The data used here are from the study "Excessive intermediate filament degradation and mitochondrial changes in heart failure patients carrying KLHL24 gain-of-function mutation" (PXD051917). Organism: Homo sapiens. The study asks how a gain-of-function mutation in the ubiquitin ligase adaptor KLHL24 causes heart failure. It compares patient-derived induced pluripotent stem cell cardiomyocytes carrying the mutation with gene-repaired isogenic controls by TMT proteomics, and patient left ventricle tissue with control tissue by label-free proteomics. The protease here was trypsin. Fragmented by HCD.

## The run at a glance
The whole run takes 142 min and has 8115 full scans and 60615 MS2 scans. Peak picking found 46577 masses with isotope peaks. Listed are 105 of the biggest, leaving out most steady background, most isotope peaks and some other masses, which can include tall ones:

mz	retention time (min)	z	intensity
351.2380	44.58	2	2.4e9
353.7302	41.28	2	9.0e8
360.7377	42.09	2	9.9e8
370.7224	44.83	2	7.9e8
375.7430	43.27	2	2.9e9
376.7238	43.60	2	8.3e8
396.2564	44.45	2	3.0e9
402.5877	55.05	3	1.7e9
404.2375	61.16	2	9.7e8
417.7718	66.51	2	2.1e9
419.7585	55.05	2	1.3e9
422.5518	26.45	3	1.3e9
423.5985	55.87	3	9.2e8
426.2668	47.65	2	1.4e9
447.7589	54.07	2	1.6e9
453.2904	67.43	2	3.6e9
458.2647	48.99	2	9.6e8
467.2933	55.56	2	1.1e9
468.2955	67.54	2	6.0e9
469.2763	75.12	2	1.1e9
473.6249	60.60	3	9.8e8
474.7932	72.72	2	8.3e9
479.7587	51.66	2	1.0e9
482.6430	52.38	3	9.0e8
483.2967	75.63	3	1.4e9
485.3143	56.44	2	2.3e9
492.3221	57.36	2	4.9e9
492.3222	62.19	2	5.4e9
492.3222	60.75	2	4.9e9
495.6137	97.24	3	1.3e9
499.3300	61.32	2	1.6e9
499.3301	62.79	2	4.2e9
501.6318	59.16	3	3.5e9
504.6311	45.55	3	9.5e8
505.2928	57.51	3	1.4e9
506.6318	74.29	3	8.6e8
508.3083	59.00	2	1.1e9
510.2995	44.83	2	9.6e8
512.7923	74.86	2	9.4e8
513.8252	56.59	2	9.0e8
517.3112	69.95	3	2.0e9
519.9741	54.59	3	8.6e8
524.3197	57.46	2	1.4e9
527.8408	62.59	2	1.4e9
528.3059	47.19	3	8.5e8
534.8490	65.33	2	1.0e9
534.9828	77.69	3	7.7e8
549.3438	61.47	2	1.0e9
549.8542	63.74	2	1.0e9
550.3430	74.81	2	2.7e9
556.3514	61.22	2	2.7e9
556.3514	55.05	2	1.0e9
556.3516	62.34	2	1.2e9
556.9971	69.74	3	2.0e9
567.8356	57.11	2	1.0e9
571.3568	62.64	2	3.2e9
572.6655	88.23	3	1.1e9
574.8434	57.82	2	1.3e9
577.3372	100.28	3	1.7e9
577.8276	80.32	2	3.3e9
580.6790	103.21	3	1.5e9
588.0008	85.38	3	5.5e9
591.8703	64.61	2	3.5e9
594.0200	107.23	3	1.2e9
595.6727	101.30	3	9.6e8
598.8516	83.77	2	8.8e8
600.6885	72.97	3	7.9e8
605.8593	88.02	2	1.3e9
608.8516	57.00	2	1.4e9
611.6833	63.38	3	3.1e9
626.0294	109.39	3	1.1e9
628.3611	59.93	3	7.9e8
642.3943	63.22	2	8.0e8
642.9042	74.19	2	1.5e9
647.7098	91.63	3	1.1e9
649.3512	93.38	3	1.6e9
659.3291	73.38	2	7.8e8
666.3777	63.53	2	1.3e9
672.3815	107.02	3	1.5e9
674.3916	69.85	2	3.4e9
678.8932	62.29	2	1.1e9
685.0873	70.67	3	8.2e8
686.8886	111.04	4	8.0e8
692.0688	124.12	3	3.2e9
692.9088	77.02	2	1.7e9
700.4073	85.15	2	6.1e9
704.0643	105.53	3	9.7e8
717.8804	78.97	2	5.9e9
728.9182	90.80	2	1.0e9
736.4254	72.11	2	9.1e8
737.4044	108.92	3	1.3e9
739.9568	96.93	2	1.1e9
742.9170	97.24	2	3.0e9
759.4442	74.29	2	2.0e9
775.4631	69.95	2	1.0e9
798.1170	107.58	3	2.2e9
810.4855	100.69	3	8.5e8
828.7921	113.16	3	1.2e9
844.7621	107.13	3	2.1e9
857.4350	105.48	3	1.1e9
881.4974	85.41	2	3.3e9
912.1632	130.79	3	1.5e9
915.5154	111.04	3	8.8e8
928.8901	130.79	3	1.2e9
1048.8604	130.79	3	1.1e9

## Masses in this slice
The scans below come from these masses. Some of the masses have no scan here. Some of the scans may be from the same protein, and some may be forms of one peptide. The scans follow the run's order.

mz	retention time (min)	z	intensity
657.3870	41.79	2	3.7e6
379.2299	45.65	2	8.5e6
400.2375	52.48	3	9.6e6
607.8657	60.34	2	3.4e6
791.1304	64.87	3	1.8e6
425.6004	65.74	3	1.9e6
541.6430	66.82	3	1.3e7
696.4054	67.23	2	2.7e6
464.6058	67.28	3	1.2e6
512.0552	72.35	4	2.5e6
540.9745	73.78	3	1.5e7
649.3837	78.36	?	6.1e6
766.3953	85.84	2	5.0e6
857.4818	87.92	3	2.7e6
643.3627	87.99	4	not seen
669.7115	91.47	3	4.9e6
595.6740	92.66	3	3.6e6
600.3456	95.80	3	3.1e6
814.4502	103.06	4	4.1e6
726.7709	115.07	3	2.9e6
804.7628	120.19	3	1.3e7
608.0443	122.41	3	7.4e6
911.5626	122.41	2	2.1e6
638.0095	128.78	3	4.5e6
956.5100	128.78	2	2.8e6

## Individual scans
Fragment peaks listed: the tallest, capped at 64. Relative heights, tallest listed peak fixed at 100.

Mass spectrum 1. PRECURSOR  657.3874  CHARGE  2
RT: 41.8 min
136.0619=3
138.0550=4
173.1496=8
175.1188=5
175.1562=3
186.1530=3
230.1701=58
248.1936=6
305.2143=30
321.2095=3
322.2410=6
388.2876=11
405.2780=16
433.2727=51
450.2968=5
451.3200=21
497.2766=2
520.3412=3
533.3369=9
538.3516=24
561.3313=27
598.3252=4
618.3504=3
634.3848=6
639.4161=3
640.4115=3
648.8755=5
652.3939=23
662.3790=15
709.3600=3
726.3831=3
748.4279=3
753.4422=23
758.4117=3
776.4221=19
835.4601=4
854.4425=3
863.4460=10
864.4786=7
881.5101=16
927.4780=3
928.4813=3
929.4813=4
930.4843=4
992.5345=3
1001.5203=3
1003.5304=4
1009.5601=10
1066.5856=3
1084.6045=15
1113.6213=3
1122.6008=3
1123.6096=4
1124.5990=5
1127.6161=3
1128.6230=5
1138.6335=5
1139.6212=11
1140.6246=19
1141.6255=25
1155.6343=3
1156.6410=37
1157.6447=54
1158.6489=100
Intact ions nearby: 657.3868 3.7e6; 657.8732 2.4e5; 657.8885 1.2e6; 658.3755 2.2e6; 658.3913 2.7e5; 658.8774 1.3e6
Assignments: none made
Call: unidentified

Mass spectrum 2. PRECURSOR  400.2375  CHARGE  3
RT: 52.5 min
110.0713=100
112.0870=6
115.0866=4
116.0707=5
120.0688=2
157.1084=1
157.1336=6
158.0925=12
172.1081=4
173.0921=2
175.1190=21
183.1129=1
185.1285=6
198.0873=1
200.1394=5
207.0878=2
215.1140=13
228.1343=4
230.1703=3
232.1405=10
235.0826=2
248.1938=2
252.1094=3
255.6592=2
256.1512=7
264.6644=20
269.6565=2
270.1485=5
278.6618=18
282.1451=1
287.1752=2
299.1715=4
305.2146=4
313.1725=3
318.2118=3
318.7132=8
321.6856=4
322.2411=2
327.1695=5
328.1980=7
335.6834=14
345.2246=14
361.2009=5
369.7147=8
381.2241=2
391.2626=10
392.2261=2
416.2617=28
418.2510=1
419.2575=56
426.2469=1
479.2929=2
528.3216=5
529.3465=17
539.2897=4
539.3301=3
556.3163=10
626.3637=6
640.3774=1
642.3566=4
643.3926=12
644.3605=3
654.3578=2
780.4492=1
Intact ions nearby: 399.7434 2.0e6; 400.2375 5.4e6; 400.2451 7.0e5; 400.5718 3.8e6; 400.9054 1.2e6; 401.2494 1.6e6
Assignments: 110.07 -> imm. H | 112.09 -> imm. R-NH3 | 157.11 -> y1-H2O | 157.13 -> int(LA-CO) | 158.09 -> y1-NH3 | 175.12 -> y1 | 185.13 -> int(LA) | 200.14 -> int(NL-CO) | 215.11 -> y2-NH3 | 228.13 -> int(NL) | 232.14 -> y2 | 252.11 -> int(HN) | 269.66 -> b2-H2O^2 | 270.15 -> b2-NH3^2 | 278.66 -> b2^2 | 299.17 -> int(NLA) | 305.21 -> cleaved tag | 327.17 -> b3-NH3^2 | 328.20 -> y3-NH3 | 335.68 -> b3^2 | 345.22 -> y3 | 391.26 -> a1 | 392.23 -> b4^2 | 416.26 -> y4 | 419.26 -> b1 | 528.32 -> a2 | 529.35 -> y5 | 539.29 -> b2-NH3 | 556.32 -> b2 | 626.36 -> y6-NH3 | 643.39 -> y6 | 780.45 -> y7
Call: [+304.2071]-NHNLALGR (prob. 99%)

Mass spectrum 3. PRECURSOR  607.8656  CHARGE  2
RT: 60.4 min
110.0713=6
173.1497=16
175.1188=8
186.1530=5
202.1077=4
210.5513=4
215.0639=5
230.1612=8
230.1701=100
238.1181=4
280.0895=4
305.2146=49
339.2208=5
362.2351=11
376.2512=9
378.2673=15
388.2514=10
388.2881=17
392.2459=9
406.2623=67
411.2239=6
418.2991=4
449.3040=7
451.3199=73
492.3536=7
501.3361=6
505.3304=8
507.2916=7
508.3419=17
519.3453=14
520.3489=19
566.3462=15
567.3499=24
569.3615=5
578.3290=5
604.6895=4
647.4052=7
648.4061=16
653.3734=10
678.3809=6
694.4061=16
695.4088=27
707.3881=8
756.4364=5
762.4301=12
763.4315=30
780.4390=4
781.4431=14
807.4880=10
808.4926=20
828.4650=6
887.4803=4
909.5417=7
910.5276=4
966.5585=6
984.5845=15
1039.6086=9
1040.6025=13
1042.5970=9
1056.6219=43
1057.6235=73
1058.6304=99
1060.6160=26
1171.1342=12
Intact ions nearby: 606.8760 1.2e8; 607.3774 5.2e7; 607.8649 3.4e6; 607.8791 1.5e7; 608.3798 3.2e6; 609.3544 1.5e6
Assignments: none made
Call: unknown

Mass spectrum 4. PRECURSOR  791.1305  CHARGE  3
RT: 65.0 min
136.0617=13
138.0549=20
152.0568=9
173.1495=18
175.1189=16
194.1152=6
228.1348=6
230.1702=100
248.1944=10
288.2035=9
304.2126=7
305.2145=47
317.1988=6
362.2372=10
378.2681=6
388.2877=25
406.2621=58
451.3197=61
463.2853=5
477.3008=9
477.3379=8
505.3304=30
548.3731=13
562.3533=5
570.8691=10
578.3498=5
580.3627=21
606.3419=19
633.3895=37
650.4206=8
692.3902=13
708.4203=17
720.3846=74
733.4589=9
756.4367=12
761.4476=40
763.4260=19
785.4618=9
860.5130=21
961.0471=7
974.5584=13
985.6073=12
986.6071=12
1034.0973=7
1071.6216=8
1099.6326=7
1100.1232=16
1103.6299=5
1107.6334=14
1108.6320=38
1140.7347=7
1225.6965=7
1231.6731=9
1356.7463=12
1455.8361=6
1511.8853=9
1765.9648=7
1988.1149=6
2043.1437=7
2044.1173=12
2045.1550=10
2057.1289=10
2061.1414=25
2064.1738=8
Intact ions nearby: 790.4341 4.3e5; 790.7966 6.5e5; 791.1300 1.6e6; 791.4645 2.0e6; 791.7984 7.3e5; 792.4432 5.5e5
Assignments: 305.21 -> cleaved tag | 378.27 -> a1 | 406.26 -> b1 | 451.32 -> y1 | 477.34 -> a2 | 505.33 -> b2 | 562.35 -> y2-H2O | 570.87 -> y4^2 | 580.36 -> y2 | 633.39 -> b3 | 708.42 -> y3 | 756.44 -> y7^2 | 761.45 -> b4 | 785.46 -> precursor-NH3^3 | 860.51 -> b5 | 974.56 -> b6
Call: [+304.2071]-TVQQVNQEK[+304.2071]QEK[+304.2071] (prob. 99%)

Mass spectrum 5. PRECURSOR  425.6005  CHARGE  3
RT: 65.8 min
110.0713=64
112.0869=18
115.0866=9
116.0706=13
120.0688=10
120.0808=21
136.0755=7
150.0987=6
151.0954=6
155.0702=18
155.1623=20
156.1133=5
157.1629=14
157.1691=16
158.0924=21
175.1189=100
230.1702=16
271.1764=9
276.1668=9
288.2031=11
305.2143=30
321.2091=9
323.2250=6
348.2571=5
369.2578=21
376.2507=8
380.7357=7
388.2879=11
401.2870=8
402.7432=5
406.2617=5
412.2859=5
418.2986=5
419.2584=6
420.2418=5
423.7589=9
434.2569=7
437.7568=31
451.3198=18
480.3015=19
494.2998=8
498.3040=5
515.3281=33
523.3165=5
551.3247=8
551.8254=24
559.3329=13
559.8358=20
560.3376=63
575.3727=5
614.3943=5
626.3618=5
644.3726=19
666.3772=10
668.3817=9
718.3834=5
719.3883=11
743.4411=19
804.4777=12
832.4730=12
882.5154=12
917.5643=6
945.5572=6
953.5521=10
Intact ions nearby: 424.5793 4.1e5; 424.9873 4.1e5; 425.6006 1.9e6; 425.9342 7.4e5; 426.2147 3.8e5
Assignments: 112.09 -> imm. R-NH3 | 158.09 -> y1-NH3 | 175.12 -> y1 | 271.18 -> y2-NH3 | 288.20 -> y2 | 305.21 -> cleaved tag | 348.26 -> a1 | 376.25 -> b1 | 380.74 -> b4^2 | 401.29 -> y3 | 437.76 -> b5^2 | 494.30 -> b6^2 | 498.30 -> y4-NH3 | 515.33 -> y4 | 614.39 -> b3-NH3 | 626.36 -> y5-H2O | 644.37 -> y5 | 743.44 -> y6 | 882.52 -> y7-NH3
Call: [+304.2071]-ARVENIIR (prob. 99%)

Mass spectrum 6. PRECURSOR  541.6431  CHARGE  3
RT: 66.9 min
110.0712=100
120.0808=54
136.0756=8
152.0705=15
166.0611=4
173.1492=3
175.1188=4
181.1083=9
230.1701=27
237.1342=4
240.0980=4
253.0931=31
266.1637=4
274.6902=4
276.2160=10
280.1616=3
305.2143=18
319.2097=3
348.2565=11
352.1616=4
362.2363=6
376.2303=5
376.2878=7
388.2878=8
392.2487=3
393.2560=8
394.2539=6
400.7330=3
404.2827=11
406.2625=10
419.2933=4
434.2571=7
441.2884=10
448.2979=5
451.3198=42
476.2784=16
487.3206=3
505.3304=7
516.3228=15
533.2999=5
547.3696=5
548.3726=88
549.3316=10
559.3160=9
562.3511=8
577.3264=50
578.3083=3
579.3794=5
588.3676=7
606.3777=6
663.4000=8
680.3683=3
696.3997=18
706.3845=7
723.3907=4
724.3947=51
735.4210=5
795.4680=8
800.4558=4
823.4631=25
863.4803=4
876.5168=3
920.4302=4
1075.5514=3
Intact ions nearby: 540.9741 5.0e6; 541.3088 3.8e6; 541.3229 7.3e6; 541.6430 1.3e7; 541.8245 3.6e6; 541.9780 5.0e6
Assignments: 110.07 -> imm. H | 120.08 -> imm. F | 237.13 -> int(VH) | 253.09 -> int(HD) | 274.69 -> y2^2 | 305.21 -> cleaved tag | 352.16 -> int(VHD) | 362.24 -> b1 | 400.73 -> y4^2 | 451.32 -> y1 | 476.28 -> b2 | 548.37 -> y2 | 549.33 -> a3 | 559.32 -> b3-H2O | 577.33 -> b3 | 663.40 -> y3 | 696.40 -> a4 | 706.38 -> b4-H2O | 724.39 -> b4 | 795.47 -> a5 | 800.46 -> y4 | 823.46 -> b5 | 1075.55 -> b7
Call: [+304.2071]-GNTFVHDPK[+304.2071] (prob. 99%)

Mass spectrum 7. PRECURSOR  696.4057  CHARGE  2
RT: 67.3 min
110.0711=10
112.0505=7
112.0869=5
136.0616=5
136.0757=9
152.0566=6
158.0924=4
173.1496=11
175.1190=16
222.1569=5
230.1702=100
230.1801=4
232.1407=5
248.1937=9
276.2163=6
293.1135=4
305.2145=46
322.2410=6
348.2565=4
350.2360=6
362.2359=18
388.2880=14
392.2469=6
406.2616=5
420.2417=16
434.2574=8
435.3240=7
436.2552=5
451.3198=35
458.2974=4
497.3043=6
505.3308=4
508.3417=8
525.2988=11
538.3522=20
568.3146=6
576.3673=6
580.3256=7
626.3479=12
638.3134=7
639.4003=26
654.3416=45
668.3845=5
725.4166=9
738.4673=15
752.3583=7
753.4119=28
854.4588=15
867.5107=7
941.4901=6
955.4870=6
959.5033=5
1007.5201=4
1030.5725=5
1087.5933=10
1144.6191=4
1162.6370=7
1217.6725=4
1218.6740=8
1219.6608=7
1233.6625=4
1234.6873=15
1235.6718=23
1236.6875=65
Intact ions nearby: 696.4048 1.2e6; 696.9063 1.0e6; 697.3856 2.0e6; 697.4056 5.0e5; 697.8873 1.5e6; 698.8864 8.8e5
Assignments: 136.08 -> imm. Y | 305.21 -> cleaved tag | 362.24 -> b1 | 434.26 -> y5^2 | 451.32 -> y1 | 497.30 -> a2 | 525.30 -> b2 | 538.35 -> y2 | 626.35 -> a3 | 639.40 -> y3 | 654.34 -> b3 | 725.42 -> a4 | 738.47 -> y4 | 753.41 -> b4 | 854.46 -> b5 | 867.51 -> y5 | 941.49 -> b6 | 1030.57 -> y6
Call: [+304.2071]-GYEVTSK[+304.2071] (prob. 99%)

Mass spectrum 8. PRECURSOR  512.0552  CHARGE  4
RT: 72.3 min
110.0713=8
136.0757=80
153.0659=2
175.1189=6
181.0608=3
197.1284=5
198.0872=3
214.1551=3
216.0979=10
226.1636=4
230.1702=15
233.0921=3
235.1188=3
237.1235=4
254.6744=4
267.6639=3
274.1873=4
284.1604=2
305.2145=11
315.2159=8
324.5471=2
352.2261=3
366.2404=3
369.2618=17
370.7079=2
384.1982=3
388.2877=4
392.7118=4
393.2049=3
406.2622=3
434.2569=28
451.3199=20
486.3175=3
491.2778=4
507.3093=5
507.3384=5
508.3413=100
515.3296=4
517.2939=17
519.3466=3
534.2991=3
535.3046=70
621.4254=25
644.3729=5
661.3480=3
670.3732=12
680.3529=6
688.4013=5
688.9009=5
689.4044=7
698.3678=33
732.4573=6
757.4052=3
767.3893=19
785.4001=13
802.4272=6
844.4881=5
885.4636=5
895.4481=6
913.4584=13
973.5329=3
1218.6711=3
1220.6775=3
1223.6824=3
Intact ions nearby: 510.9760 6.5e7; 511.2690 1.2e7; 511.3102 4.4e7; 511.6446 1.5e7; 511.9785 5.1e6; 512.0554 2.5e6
Assignments: 110.07 -> imm. H | 175.12 -> y1 | 274.19 -> y2 | 305.21 -> cleaved tag | 324.55 -> b3^3 | 369.26 -> b1^2 | 486.32 -> b3^2 | 515.33 -> y4 | 644.37 -> y5 | 844.49 -> y7 | 973.53 -> y8
Call: [+304.2071]-K[+304.2071]PHTESLELQVR (prob. 90%)
Probable co-eluting peptide: [+304.2071]-ETYSQLGK[+304.2071] [z=3] - 451.32 -> y1 | 508.34 -> y2 | 535.30 -> b2 | 621.43 -> y3 | 698.37 -> b3 | 785.40 -> b4 | 913.46 -> b5

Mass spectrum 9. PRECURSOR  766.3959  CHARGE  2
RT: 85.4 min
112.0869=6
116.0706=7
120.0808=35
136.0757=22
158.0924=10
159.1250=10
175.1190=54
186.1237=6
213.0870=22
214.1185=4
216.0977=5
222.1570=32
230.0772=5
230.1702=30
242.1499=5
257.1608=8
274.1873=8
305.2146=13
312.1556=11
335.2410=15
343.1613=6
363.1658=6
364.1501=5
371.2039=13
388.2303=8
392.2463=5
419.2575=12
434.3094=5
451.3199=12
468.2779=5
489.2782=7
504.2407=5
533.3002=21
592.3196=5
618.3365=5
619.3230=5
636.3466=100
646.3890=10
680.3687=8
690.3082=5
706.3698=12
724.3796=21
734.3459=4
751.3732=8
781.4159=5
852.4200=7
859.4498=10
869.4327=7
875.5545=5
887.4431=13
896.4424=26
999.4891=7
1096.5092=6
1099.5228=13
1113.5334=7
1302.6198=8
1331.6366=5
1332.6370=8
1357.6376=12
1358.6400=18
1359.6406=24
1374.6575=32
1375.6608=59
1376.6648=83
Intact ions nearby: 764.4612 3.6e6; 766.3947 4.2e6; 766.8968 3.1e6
Assignments: 112.09 -> imm. R-NH3 | 120.08 -> imm. F | 158.09 -> y1-NH3 | 175.12 -> y1 | 257.16 -> y2-NH3 | 274.19 -> y2 | 305.21 -> cleaved tag | 363.17 -> int(NFT) | 364.15 -> int(FTD) | 371.20 -> y3-NH3 | 388.23 -> y3 | 419.26 -> b1 | 489.28 -> y4 | 533.30 -> b2 | 618.34 -> y5-H2O | 619.32 -> y5-NH3 | 636.35 -> y5 | 680.37 -> b3 | 734.35 -> y6-NH3 | 751.37 -> y6 | 781.42 -> b4 | 852.42 -> y7 | 896.44 -> b5 | 999.49 -> y8 | 1096.51 -> y9-NH3 | 1113.53 -> y9
Call: [+304.2071]-NNFTDFTNVR (prob. 99%)

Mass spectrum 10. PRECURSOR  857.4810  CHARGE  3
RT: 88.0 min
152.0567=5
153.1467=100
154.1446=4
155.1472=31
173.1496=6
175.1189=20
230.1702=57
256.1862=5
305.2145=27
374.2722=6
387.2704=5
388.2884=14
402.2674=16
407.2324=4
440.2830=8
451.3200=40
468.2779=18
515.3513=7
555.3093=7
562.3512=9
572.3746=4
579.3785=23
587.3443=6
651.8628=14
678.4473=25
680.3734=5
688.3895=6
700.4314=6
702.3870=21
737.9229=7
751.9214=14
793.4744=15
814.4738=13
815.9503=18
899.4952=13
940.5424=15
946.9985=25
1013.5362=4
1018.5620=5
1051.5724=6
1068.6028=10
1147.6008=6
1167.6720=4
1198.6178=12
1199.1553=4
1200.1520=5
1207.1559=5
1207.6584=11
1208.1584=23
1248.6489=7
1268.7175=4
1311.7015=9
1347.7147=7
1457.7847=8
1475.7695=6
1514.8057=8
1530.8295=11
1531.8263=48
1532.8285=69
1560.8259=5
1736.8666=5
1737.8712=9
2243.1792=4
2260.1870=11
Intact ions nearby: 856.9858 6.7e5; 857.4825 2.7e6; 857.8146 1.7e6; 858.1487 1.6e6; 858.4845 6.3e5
Assignments: 305.21 -> cleaved tag | 440.28 -> a1 | 451.32 -> y1 | 468.28 -> b1 | 555.31 -> b2 | 562.35 -> y2-NH3 | 579.38 -> y2 | 587.34 -> b5^2 | 651.86 -> b6^2 | 678.45 -> y3 | 702.39 -> b7^2 | 751.92 -> b8^2 | 793.47 -> y4 | 815.95 -> b9^2 | 940.54 -> y5 | 947.00 -> b11^2 | 1051.57 -> y6-NH3 | 1068.60 -> y6 | 1167.67 -> y7 | 1268.72 -> y8
Call: [+304.2071]-YSGK[+304.2071]EETVQFDVQK[+304.2071] (prob. 99%)

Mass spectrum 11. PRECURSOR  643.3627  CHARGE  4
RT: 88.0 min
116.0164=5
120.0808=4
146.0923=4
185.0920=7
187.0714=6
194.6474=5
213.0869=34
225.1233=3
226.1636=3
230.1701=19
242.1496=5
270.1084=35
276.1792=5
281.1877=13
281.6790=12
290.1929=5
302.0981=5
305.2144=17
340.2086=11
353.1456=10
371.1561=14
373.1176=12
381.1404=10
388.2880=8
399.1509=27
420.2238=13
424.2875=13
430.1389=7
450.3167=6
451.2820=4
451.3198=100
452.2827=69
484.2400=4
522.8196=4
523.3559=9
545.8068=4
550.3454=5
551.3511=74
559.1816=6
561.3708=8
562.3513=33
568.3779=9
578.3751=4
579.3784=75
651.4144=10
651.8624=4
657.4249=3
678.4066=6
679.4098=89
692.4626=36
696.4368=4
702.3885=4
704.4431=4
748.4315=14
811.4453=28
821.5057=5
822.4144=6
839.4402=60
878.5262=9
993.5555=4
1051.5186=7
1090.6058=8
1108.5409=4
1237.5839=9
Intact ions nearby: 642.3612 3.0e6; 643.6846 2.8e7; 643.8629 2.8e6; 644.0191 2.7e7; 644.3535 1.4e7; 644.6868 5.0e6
The same neutral mass as scan 10, at another charge and at about the same time. The peaks in common include that scan's b6^2, b7^2, y1 and y2.
Assignments: 120.08 -> imm. F | 226.16 -> y1^2 | 281.68 -> y2-NH3^2 | 290.19 -> y2^2 | 305.21 -> cleaved tag | 451.32 -> y1 | 522.82 -> b4^2 | 561.37 -> y2-H2O | 562.35 -> y2-NH3 | 579.38 -> y2 | 651.86 -> b6^2 | 702.39 -> b7^2
Call: [+304.2071]-YSGK[+304.2071]EETVQFDVQK[+304.2071] (prob. 90%)
Probable co-eluting peptide: [+304.2071]-FVQC[+57.0215]PDGELQK[+304.2071] [z=3] - 551.35 -> b2 | 679.41 -> b3 | 692.46 -> y3 | 821.51 -> y4 | 839.44 -> b4 | 878.53 -> y5 | 993.56 -> y6 | 1051.52 -> b6 | 1090.61 -> y7 | 1108.54 -> b7 | 1237.58 -> b8

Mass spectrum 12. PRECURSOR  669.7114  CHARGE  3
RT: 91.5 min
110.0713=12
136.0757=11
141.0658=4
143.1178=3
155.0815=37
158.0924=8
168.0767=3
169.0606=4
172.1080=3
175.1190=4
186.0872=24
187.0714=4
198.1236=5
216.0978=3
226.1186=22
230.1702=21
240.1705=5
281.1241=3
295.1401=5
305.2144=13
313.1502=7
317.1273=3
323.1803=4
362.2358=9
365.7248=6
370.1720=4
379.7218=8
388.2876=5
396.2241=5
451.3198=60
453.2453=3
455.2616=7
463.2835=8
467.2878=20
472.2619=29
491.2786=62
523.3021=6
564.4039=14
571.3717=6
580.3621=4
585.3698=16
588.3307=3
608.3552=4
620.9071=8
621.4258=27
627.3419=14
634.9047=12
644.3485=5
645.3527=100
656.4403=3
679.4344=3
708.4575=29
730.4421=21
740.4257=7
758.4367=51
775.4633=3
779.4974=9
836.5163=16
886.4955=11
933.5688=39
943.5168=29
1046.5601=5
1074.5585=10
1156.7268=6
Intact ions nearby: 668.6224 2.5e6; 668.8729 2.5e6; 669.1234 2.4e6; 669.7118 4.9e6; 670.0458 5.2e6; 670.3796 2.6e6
Assignments: 155.08 -> int(PG) | 158.09 -> int(QG-CO) | 186.09 -> int(QG) | 216.10 -> int(GAS) | 226.12 -> int(PGA) | 305.21 -> cleaved tag | 313.15 -> int(PGAS) | 317.13 -> int(QGM) | 362.24 -> b1 | 370.17 -> int(PGASG) | 396.22 -> int(PGIQ) | 451.32 -> y1 | 453.25 -> int(PGIQG) | 463.28 -> a2 | 467.29 -> y7^2 | 491.28 -> b2 | 564.40 -> y2 | 588.33 -> b3 | 621.43 -> y3 | 627.34 -> b4-H2O | 645.35 -> b4 | 708.46 -> y4 | 730.44 -> a5 | 740.43 -> b5-H2O | 758.44 -> b5 | 779.50 -> y5 | 836.52 -> y6 | 886.50 -> b6 | 933.57 -> y7 | 943.52 -> b7 | 1046.56 -> a8 | 1074.56 -> b8
Call: [+304.2071]-GEPGIQGMPGASGLK[+304.2071] (prob. 99%)

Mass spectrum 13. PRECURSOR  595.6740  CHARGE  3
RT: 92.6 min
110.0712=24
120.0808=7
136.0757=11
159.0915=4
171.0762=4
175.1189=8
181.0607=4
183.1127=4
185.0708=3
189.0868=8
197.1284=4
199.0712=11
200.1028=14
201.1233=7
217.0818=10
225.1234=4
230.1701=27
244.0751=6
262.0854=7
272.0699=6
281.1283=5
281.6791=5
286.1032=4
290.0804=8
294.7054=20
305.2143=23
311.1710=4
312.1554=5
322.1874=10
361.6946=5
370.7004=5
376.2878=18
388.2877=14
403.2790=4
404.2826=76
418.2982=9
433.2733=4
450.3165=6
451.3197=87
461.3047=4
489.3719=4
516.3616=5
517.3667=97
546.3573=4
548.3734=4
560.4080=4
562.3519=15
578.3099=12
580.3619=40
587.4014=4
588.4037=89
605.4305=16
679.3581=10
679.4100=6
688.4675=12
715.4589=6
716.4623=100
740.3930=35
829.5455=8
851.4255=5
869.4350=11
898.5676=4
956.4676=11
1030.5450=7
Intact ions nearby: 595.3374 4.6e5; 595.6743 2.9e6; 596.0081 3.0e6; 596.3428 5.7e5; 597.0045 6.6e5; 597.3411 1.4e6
Assignments: 183.11 -> int(LS-H2O) | 189.09 -> int(SE-CO) | 199.07 -> int(SE-H2O) | 200.10 -> int(AQ) | 201.12 -> int(LS) | 217.08 -> int(SE) | 262.09 -> int(EC[+57.0215]-CO) | 272.07 -> int(EC[+57.0215]-H2O) | 281.68 -> y2-H2O^2 | 290.08 -> int(EC[+57.0215]) | 305.21 -> cleaved tag | 361.69 -> y3-H2O^2 | 370.70 -> y3^2 | 376.29 -> a1 | 404.28 -> b1 | 451.32 -> y1 | 489.37 -> a2 | 517.37 -> b2 | 560.41 -> a3 | 562.35 -> y2-H2O | 580.36 -> y2 | 588.40 -> b3 | 688.47 -> a4 | 716.46 -> b4 | 740.39 -> y3 | 829.55 -> b5 | 851.43 -> y4-H2O | 869.44 -> y4 | 898.57 -> b6-H2O | 956.47 -> y5
Call: [+304.2071]-VIAQLSEC[+57.0215]EK[+304.2071] (prob. 99%)

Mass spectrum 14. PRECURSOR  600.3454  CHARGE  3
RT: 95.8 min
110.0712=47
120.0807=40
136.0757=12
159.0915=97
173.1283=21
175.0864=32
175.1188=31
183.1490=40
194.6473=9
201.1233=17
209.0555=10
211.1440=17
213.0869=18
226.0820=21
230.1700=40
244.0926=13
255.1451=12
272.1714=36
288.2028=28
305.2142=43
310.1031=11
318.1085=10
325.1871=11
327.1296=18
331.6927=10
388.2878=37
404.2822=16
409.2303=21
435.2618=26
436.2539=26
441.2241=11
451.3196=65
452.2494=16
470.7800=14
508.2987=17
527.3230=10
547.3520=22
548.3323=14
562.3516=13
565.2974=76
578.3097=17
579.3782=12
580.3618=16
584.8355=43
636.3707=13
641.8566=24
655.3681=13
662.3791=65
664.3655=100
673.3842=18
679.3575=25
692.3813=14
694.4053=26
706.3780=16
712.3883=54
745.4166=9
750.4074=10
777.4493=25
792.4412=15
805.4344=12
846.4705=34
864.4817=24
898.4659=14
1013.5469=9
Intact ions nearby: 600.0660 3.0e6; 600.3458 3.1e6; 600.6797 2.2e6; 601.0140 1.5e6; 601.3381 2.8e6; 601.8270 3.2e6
Assignments: 305.21 -> cleaved tag | 436.25 -> b1 | 451.32 -> y1 | 562.35 -> y2-H2O | 565.30 -> b2 | 580.36 -> y2 | 636.37 -> a3 | 664.37 -> b3 | 673.38 -> y9-H2O^2 | 694.41 -> y3 | 777.45 -> b4 | 805.43 -> y4-NH3 | 846.47 -> b5-H2O | 864.48 -> b5
Call: [+304.2071]-MEVISLQNEK[+304.2071] (prob. 99%)
Probable co-eluting peptide: [+304.2071]-VPRPDALDNESWGFVHPR [z=4] - 175.12 -> y1 | 272.17 -> y2 | 409.23 -> y3 | 508.30 -> y4 | 655.37 -> y5 | 712.39 -> y6 | 898.47 -> y7

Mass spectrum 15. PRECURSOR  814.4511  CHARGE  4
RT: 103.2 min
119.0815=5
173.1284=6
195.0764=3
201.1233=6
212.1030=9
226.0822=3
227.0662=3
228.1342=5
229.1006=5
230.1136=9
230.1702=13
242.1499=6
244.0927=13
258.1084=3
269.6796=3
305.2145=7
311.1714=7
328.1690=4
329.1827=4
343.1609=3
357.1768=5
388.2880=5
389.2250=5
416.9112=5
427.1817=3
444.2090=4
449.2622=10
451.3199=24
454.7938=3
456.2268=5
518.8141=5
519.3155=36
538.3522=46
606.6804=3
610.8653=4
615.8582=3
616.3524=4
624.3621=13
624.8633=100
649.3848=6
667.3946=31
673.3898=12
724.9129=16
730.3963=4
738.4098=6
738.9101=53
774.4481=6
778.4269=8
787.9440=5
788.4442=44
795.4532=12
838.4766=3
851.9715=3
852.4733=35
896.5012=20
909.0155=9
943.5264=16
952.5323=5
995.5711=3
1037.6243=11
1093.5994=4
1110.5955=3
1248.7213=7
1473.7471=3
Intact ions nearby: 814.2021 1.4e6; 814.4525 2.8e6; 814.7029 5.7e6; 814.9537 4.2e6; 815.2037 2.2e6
Assignments: 173.13 -> int(LS-CO) | 201.12 -> int(LS) | 212.10 -> int(PN) | 228.13 -> int(VQ) | 229.10 -> int(PM) | 230.11 -> int(TQ) | 242.15 -> int(QL) | 244.09 -> int(QD) | 258.11 -> int(QE) | 269.68 -> y2^2 | 305.21 -> cleaved tag | 311.17 -> int(QLS-H2O) | 328.17 -> int(PMV) | 329.18 -> int(QLS) | 343.16 -> int(QDV) | 357.18 -> int(IQD) | 389.23 -> y4-H2O^2 | 444.21 -> int(SIQD) | 451.32 -> y1 | 454.79 -> b3^2 | 456.23 -> int(PMVQ) | 519.32 -> b4^2 | 538.35 -> y2 | 615.86 -> b6-H2O^2 | 616.35 -> b6-NH3^2 | 624.86 -> b6^2 | 649.38 -> y3-H2O | 667.39 -> y3 | 673.39 -> b7^2 | 730.40 -> b8-NH3^2 | 738.91 -> b8^2 | 778.43 -> y4-NH3 | 788.44 -> b9^2 | 795.45 -> y4 | 852.47 -> b10^2 | 896.50 -> y5 | 909.02 -> b11^2 | 943.53 -> b12-H2O^2 | 952.53 -> b12^2 | 995.57 -> y6 | 1037.62 -> b4 | 1110.60 -> y7 | 1248.72 -> b6
Call: [+304.2071]-GNK[+304.2071]EPNPMVQLSIQDVTQESK[+304.2071] (prob. 99%)

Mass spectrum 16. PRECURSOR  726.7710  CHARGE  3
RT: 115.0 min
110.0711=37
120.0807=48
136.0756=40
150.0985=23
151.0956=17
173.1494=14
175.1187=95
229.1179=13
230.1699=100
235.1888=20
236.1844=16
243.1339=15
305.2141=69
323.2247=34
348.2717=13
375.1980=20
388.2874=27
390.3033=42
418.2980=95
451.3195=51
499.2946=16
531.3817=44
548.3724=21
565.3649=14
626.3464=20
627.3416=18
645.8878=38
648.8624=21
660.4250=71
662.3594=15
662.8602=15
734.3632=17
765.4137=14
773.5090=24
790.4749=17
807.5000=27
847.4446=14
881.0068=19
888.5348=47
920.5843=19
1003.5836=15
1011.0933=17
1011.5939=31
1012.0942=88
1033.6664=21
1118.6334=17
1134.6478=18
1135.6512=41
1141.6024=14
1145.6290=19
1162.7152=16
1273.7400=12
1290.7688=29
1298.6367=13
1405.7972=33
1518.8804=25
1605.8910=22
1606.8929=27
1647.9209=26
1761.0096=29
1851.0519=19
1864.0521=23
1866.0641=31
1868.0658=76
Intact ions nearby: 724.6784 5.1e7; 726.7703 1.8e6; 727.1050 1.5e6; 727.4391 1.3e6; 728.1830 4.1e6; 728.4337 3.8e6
Assignments: 175.12 -> y1 | 305.21 -> cleaved tag | 375.20 -> y3 | 390.30 -> a1 | 418.30 -> b1 | 531.38 -> b2 | 645.89 -> y8^2 | 660.43 -> b3 | 773.51 -> b4 | 790.47 -> y4-NH3 | 807.50 -> y4 | 881.01 -> y12^2 | 888.53 -> b5 | 920.58 -> y5 | 1033.67 -> y6 | 1145.63 -> b7 | 1162.72 -> y7 | 1273.74 -> y8-NH3 | 1290.77 -> y8 | 1405.80 -> y9 | 1518.88 -> y10 | 1647.92 -> y11 | 1761.01 -> y12
Call: [+304.2071]-ILELDQELIK[+304.2071]AER (prob. 99%)

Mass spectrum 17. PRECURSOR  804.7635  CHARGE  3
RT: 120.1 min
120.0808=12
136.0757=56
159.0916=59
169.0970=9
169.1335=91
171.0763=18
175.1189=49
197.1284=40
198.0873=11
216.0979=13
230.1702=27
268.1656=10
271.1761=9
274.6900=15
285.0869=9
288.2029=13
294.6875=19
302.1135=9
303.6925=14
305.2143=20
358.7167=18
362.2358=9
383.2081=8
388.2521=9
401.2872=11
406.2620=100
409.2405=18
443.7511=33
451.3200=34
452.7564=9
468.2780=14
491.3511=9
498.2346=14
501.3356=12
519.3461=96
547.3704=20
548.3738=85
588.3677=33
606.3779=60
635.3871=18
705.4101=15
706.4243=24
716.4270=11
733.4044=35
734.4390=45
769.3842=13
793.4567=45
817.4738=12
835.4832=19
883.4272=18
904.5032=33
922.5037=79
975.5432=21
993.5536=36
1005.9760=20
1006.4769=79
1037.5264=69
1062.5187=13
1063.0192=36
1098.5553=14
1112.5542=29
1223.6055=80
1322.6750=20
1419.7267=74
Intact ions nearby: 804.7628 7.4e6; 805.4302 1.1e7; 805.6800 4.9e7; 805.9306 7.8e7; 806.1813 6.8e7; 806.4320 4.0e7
Assignments: 120.08 -> imm. F | 159.09 -> imm. W | 169.10 -> int(AP) | 169.13 -> int(PV-CO) | 175.12 -> y1 | 197.13 -> int(PV) | 198.09 -> int(SQ-H2O) | 216.10 -> int(SQ) | 268.17 -> int(APV) | 271.18 -> y2-NH3 | 288.20 -> y2 | 302.11 -> int(WD) | 305.21 -> cleaved tag | 383.21 -> int(PVW) | 401.29 -> y3 | 406.26 -> b1 | 491.35 -> a2 | 498.23 -> int(PVWD) | 501.34 -> b2-H2O | 519.35 -> b2 | 588.37 -> b3-H2O | 606.38 -> b3 | 635.39 -> y5 | 706.42 -> y6 | 716.43 -> b4-H2O | 734.44 -> b4 | 793.46 -> y7 | 817.47 -> b5-H2O | 835.48 -> b5 | 904.50 -> b6-H2O | 975.54 -> b7-H2O | 993.55 -> b7 | 1037.53 -> y9 | 1223.61 -> y10 | 1322.68 -> y11 | 1419.73 -> y12
Call: [+304.2071]-TISQTSAPVWDESASFLIR (prob. 99%)

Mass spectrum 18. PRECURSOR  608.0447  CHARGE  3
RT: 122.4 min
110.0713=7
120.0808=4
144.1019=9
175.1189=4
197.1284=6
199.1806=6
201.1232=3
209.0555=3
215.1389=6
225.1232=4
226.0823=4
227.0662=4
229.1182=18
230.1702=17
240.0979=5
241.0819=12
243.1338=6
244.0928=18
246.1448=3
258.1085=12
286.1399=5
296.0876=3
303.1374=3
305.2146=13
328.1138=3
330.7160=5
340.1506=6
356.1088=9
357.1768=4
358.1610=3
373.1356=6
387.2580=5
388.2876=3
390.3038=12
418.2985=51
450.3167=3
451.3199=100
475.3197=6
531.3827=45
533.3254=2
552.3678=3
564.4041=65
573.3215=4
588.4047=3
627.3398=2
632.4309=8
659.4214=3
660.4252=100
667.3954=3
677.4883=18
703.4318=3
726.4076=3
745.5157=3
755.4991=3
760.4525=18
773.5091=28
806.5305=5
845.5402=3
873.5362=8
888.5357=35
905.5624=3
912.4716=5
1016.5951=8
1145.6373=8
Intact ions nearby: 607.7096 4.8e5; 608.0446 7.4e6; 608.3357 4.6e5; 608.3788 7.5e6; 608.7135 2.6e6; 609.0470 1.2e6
Compared with scan 16, this peptide measures about 356.18 Da lighter. Recurring here: scan 16's b1, b2, b3, b4, b5 and b7. Moved by the same mass: scan 16's y4 to 451.32 (y1 here), y5 to 564.40 (y2 here), y6 to 677.49 (y3 here), y7 to 806.53 (y4 here).
Assignments: 201.12 -> int(LD-CO) | 215.14 -> int(LE-CO) | 225.12 -> int(LE-H2O) | 229.12 -> int(LD) | 240.10 -> int(QE-H2O) | 243.13 -> int(LE) | 244.09 -> int(DQ) | 258.11 -> int(QE) | 305.21 -> cleaved tag | 340.15 -> int(ELD-H2O) | 357.18 -> int(LDQ) | 358.16 -> int(ELD) | 373.14 -> int(DQE) | 390.30 -> a1 | 418.30 -> b1 | 451.32 -> y1 | 531.38 -> b2 | 564.40 -> y2 | 632.43 -> a3 | 660.43 -> b3 | 677.49 -> y3 | 745.52 -> a4 | 755.50 -> b4-H2O | 773.51 -> b4 | 806.53 -> y4 | 888.54 -> b5 | 1016.60 -> b6 | 1145.64 -> b7
Call: [+304.2071]-ILELDQELIK[+304.2071] (prob. 99%)

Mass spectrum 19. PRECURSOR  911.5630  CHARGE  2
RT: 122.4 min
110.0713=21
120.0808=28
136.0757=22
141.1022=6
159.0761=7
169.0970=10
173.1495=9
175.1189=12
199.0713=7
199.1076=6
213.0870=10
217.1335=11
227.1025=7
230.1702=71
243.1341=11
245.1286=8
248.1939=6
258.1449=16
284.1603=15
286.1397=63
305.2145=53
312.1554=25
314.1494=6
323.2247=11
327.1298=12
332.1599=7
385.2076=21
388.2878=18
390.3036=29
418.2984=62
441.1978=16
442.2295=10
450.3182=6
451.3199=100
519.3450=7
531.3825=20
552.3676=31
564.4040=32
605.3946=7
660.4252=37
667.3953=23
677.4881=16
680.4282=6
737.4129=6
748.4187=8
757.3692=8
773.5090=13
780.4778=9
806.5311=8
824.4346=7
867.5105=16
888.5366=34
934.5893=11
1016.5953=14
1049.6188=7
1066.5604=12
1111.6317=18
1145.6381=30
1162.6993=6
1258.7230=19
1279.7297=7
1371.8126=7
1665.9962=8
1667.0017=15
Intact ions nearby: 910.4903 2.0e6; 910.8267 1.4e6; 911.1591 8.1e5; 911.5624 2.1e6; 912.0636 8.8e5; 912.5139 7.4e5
The same neutral mass as scan 18, at another charge and at about the same time. Recurring here: scan 18's b4, b5, b6, b7, y1, y2, y3 and y4.
Assignments: 305.21 -> cleaved tag | 390.30 -> a1 | 418.30 -> b1 | 451.32 -> y1 | 531.38 -> b2 | 564.40 -> y2 | 660.43 -> b3 | 677.49 -> y3 | 773.51 -> b4 | 806.53 -> y4 | 888.54 -> b5 | 934.59 -> y5 | 1016.60 -> b6 | 1049.62 -> y6 | 1145.64 -> b7 | 1162.70 -> y7 | 1258.72 -> b8 | 1371.81 -> b9
Call: [+304.2071]-ILELDQELIK[+304.2071] (prob. 99%)

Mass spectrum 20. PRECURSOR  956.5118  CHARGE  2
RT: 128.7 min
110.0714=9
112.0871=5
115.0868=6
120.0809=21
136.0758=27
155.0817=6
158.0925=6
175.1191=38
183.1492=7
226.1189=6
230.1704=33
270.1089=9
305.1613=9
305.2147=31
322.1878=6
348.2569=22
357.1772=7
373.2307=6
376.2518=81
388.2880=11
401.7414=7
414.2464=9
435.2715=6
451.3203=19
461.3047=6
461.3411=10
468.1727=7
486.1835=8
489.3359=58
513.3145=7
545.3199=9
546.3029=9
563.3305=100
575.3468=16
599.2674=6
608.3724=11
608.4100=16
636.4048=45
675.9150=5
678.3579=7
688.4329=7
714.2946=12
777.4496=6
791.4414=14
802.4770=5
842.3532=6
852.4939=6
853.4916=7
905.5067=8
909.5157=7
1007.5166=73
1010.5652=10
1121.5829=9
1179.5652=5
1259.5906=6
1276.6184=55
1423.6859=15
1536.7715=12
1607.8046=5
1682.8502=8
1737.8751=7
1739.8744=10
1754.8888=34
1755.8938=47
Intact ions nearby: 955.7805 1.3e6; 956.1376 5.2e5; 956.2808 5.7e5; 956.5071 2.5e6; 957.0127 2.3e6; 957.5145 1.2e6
Assignments: 112.09 -> imm. R-NH3 | 120.08 -> imm. F | 155.08 -> int(PG) | 158.09 -> y1-NH3 | 175.12 -> y1 | 270.11 -> int(PGD) | 305.16 -> y2-NH3 | 305.21 -> cleaved tag | 322.19 -> y2 | 348.26 -> a1 | 357.18 -> int(IDQ) | 376.25 -> b1 | 435.27 -> y3 | 461.34 -> a2 | 486.18 -> int(PGDSE) | 489.34 -> b2 | 545.32 -> y4-H2O | 546.30 -> y4-NH3 | 563.33 -> y4 | 599.27 -> int(PGDSEI) | 608.41 -> a3 | 636.40 -> b3 | 678.36 -> y5 | 791.44 -> y6 | 905.51 -> b6 | 1007.52 -> y8 | 1121.58 -> b8 | 1179.57 -> y10 | 1259.59 -> y11-NH3 | 1276.62 -> y11 | 1423.69 -> y12 | 1536.77 -> y13
Call: [+304.2071]-ALFPGDSEIDQLFR (prob. 99%)

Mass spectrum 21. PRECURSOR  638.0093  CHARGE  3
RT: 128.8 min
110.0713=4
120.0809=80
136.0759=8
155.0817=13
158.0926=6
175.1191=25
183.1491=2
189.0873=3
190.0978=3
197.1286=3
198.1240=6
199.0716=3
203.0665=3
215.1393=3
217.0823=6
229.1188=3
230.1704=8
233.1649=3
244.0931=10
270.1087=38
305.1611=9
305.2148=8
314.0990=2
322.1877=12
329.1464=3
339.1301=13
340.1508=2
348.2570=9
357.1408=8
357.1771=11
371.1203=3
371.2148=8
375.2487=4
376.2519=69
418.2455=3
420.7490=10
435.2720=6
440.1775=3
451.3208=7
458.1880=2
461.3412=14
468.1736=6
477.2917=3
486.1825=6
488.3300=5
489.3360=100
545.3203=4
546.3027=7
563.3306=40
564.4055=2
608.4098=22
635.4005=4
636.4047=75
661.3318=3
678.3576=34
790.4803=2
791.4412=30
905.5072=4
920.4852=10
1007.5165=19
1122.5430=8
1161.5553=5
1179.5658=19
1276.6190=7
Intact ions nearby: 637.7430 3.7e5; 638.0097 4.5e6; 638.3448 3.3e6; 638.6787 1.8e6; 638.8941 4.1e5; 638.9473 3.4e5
The same neutral mass as scan 20, at another charge and at about the same time. The peaks in common include scan 20's y2, y3, y4, y5, y6, y8, y10 and y11.
Assignments: 120.08 -> imm. F | 155.08 -> int(PG) | 158.09 -> y1-NH3 | 175.12 -> y1 | 189.09 -> int(SE-CO) | 199.07 -> int(SE-H2O) | 203.07 -> int(DS) | 217.08 -> int(SE) | 229.12 -> int(ID) | 244.09 -> int(DQ) | 270.11 -> int(PGD) | 305.16 -> y2-NH3 | 305.21 -> cleaved tag | 322.19 -> y2 | 348.26 -> a1 | 357.14 -> int(PGDS) | 357.18 -> int(IDQ) | 376.25 -> b1 | 418.25 -> y3-NH3 | 435.27 -> y3 | 461.34 -> a2 | 486.18 -> int(PGDSE) | 489.34 -> b2 | 545.32 -> y4-H2O | 546.30 -> y4-NH3 | 563.33 -> y4 | 608.41 -> a3 | 636.40 -> b3 | 661.33 -> y5-NH3 | 678.36 -> y5 | 790.48 -> b5 | 791.44 -> y6 | 905.51 -> b6 | 920.49 -> y7 | 1007.52 -> y8 | 1122.54 -> y9 | 1161.56 -> y10-H2O | 1179.57 -> y10 | 1276.62 -> y11
Call: [+304.2071]-ALFPGDSEIDQLFR (prob. 99%)

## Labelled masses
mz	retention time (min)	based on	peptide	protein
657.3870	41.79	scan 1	not assigned	-
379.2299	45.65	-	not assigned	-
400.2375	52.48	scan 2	[+304.2071]-NHNLALGR	RAD50
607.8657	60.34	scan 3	not assigned	-
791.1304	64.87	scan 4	[+304.2071]-TVQQVNQEK[+304.2071]QEK[+304.2071]	RAD50
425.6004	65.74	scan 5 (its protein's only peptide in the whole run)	[+304.2071]-ARVENIIR	PROX1 (rests on one peptide)
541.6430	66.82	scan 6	[+304.2071]-GNTFVHDPK[+304.2071]	RAD50
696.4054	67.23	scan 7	[+304.2071]-GYEVTSK[+304.2071]	COL21A1
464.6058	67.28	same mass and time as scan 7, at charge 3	[+304.2071]-GYEVTSK[+304.2071]	COL21A1
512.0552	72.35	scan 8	[+304.2071]-K[+304.2071]PHTESLELQVR	ESYT1
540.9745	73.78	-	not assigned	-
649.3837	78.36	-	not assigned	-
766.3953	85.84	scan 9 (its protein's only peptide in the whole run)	[+304.2071]-NNFTDFTNVR	HINT3 (rests on one peptide)
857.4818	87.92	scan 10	[+304.2071]-YSGK[+304.2071]EETVQFDVQK[+304.2071]	COL21A1
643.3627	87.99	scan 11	[+304.2071]-YSGK[+304.2071]EETVQFDVQK[+304.2071]	COL21A1
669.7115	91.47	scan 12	[+304.2071]-GEPGIQGMPGASGLK[+304.2071]	COL21A1
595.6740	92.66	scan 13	[+304.2071]-VIAQLSEC[+57.0215]EK[+304.2071]	RAD50
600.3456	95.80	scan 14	[+304.2071]-MEVISLQNEK[+304.2071]	RAD50
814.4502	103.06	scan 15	[+304.2071]-GNK[+304.2071]EPNPMVQLSIQDVTQESK[+304.2071]	ESYT1
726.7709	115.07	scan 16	[+304.2071]-ILELDQELIK[+304.2071]AER	RAD50
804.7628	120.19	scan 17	[+304.2071]-TISQTSAPVWDESASFLIR	ESYT1
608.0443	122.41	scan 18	[+304.2071]-ILELDQELIK[+304.2071]	RAD50
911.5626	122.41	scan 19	[+304.2071]-ILELDQELIK[+304.2071]	RAD50
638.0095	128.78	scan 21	[+304.2071]-ALFPGDSEIDQLFR	CDK2 (or a close relative)
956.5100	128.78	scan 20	[+304.2071]-ALFPGDSEIDQLFR	CDK2 (or a close relative)

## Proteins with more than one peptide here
- Scans 2, 4, 6, 13, 14, 16, 18 and 19: 7 peptides of DNA repair protein RAD50 (RAD50, Q92878). These scans cover residues 63-71, 474-486, 502-511, 824-835, 983-992 and 1070-1077 of its 1312 residues.
- Scans 7, 10, 11 and 12: 3 peptides of Collagen alpha-1(XXI) chain (COL21A1, Q96P44). These scans cover residues 256-262, 392-405 and 659-673 of its 957 residues.
- Scans 8, 15 and 17: 3 peptides of Extended synaptotagmin-1 (ESYT1, Q9BSJ8). These scans cover residues 495-515 and 836-866 of its 1104 residues.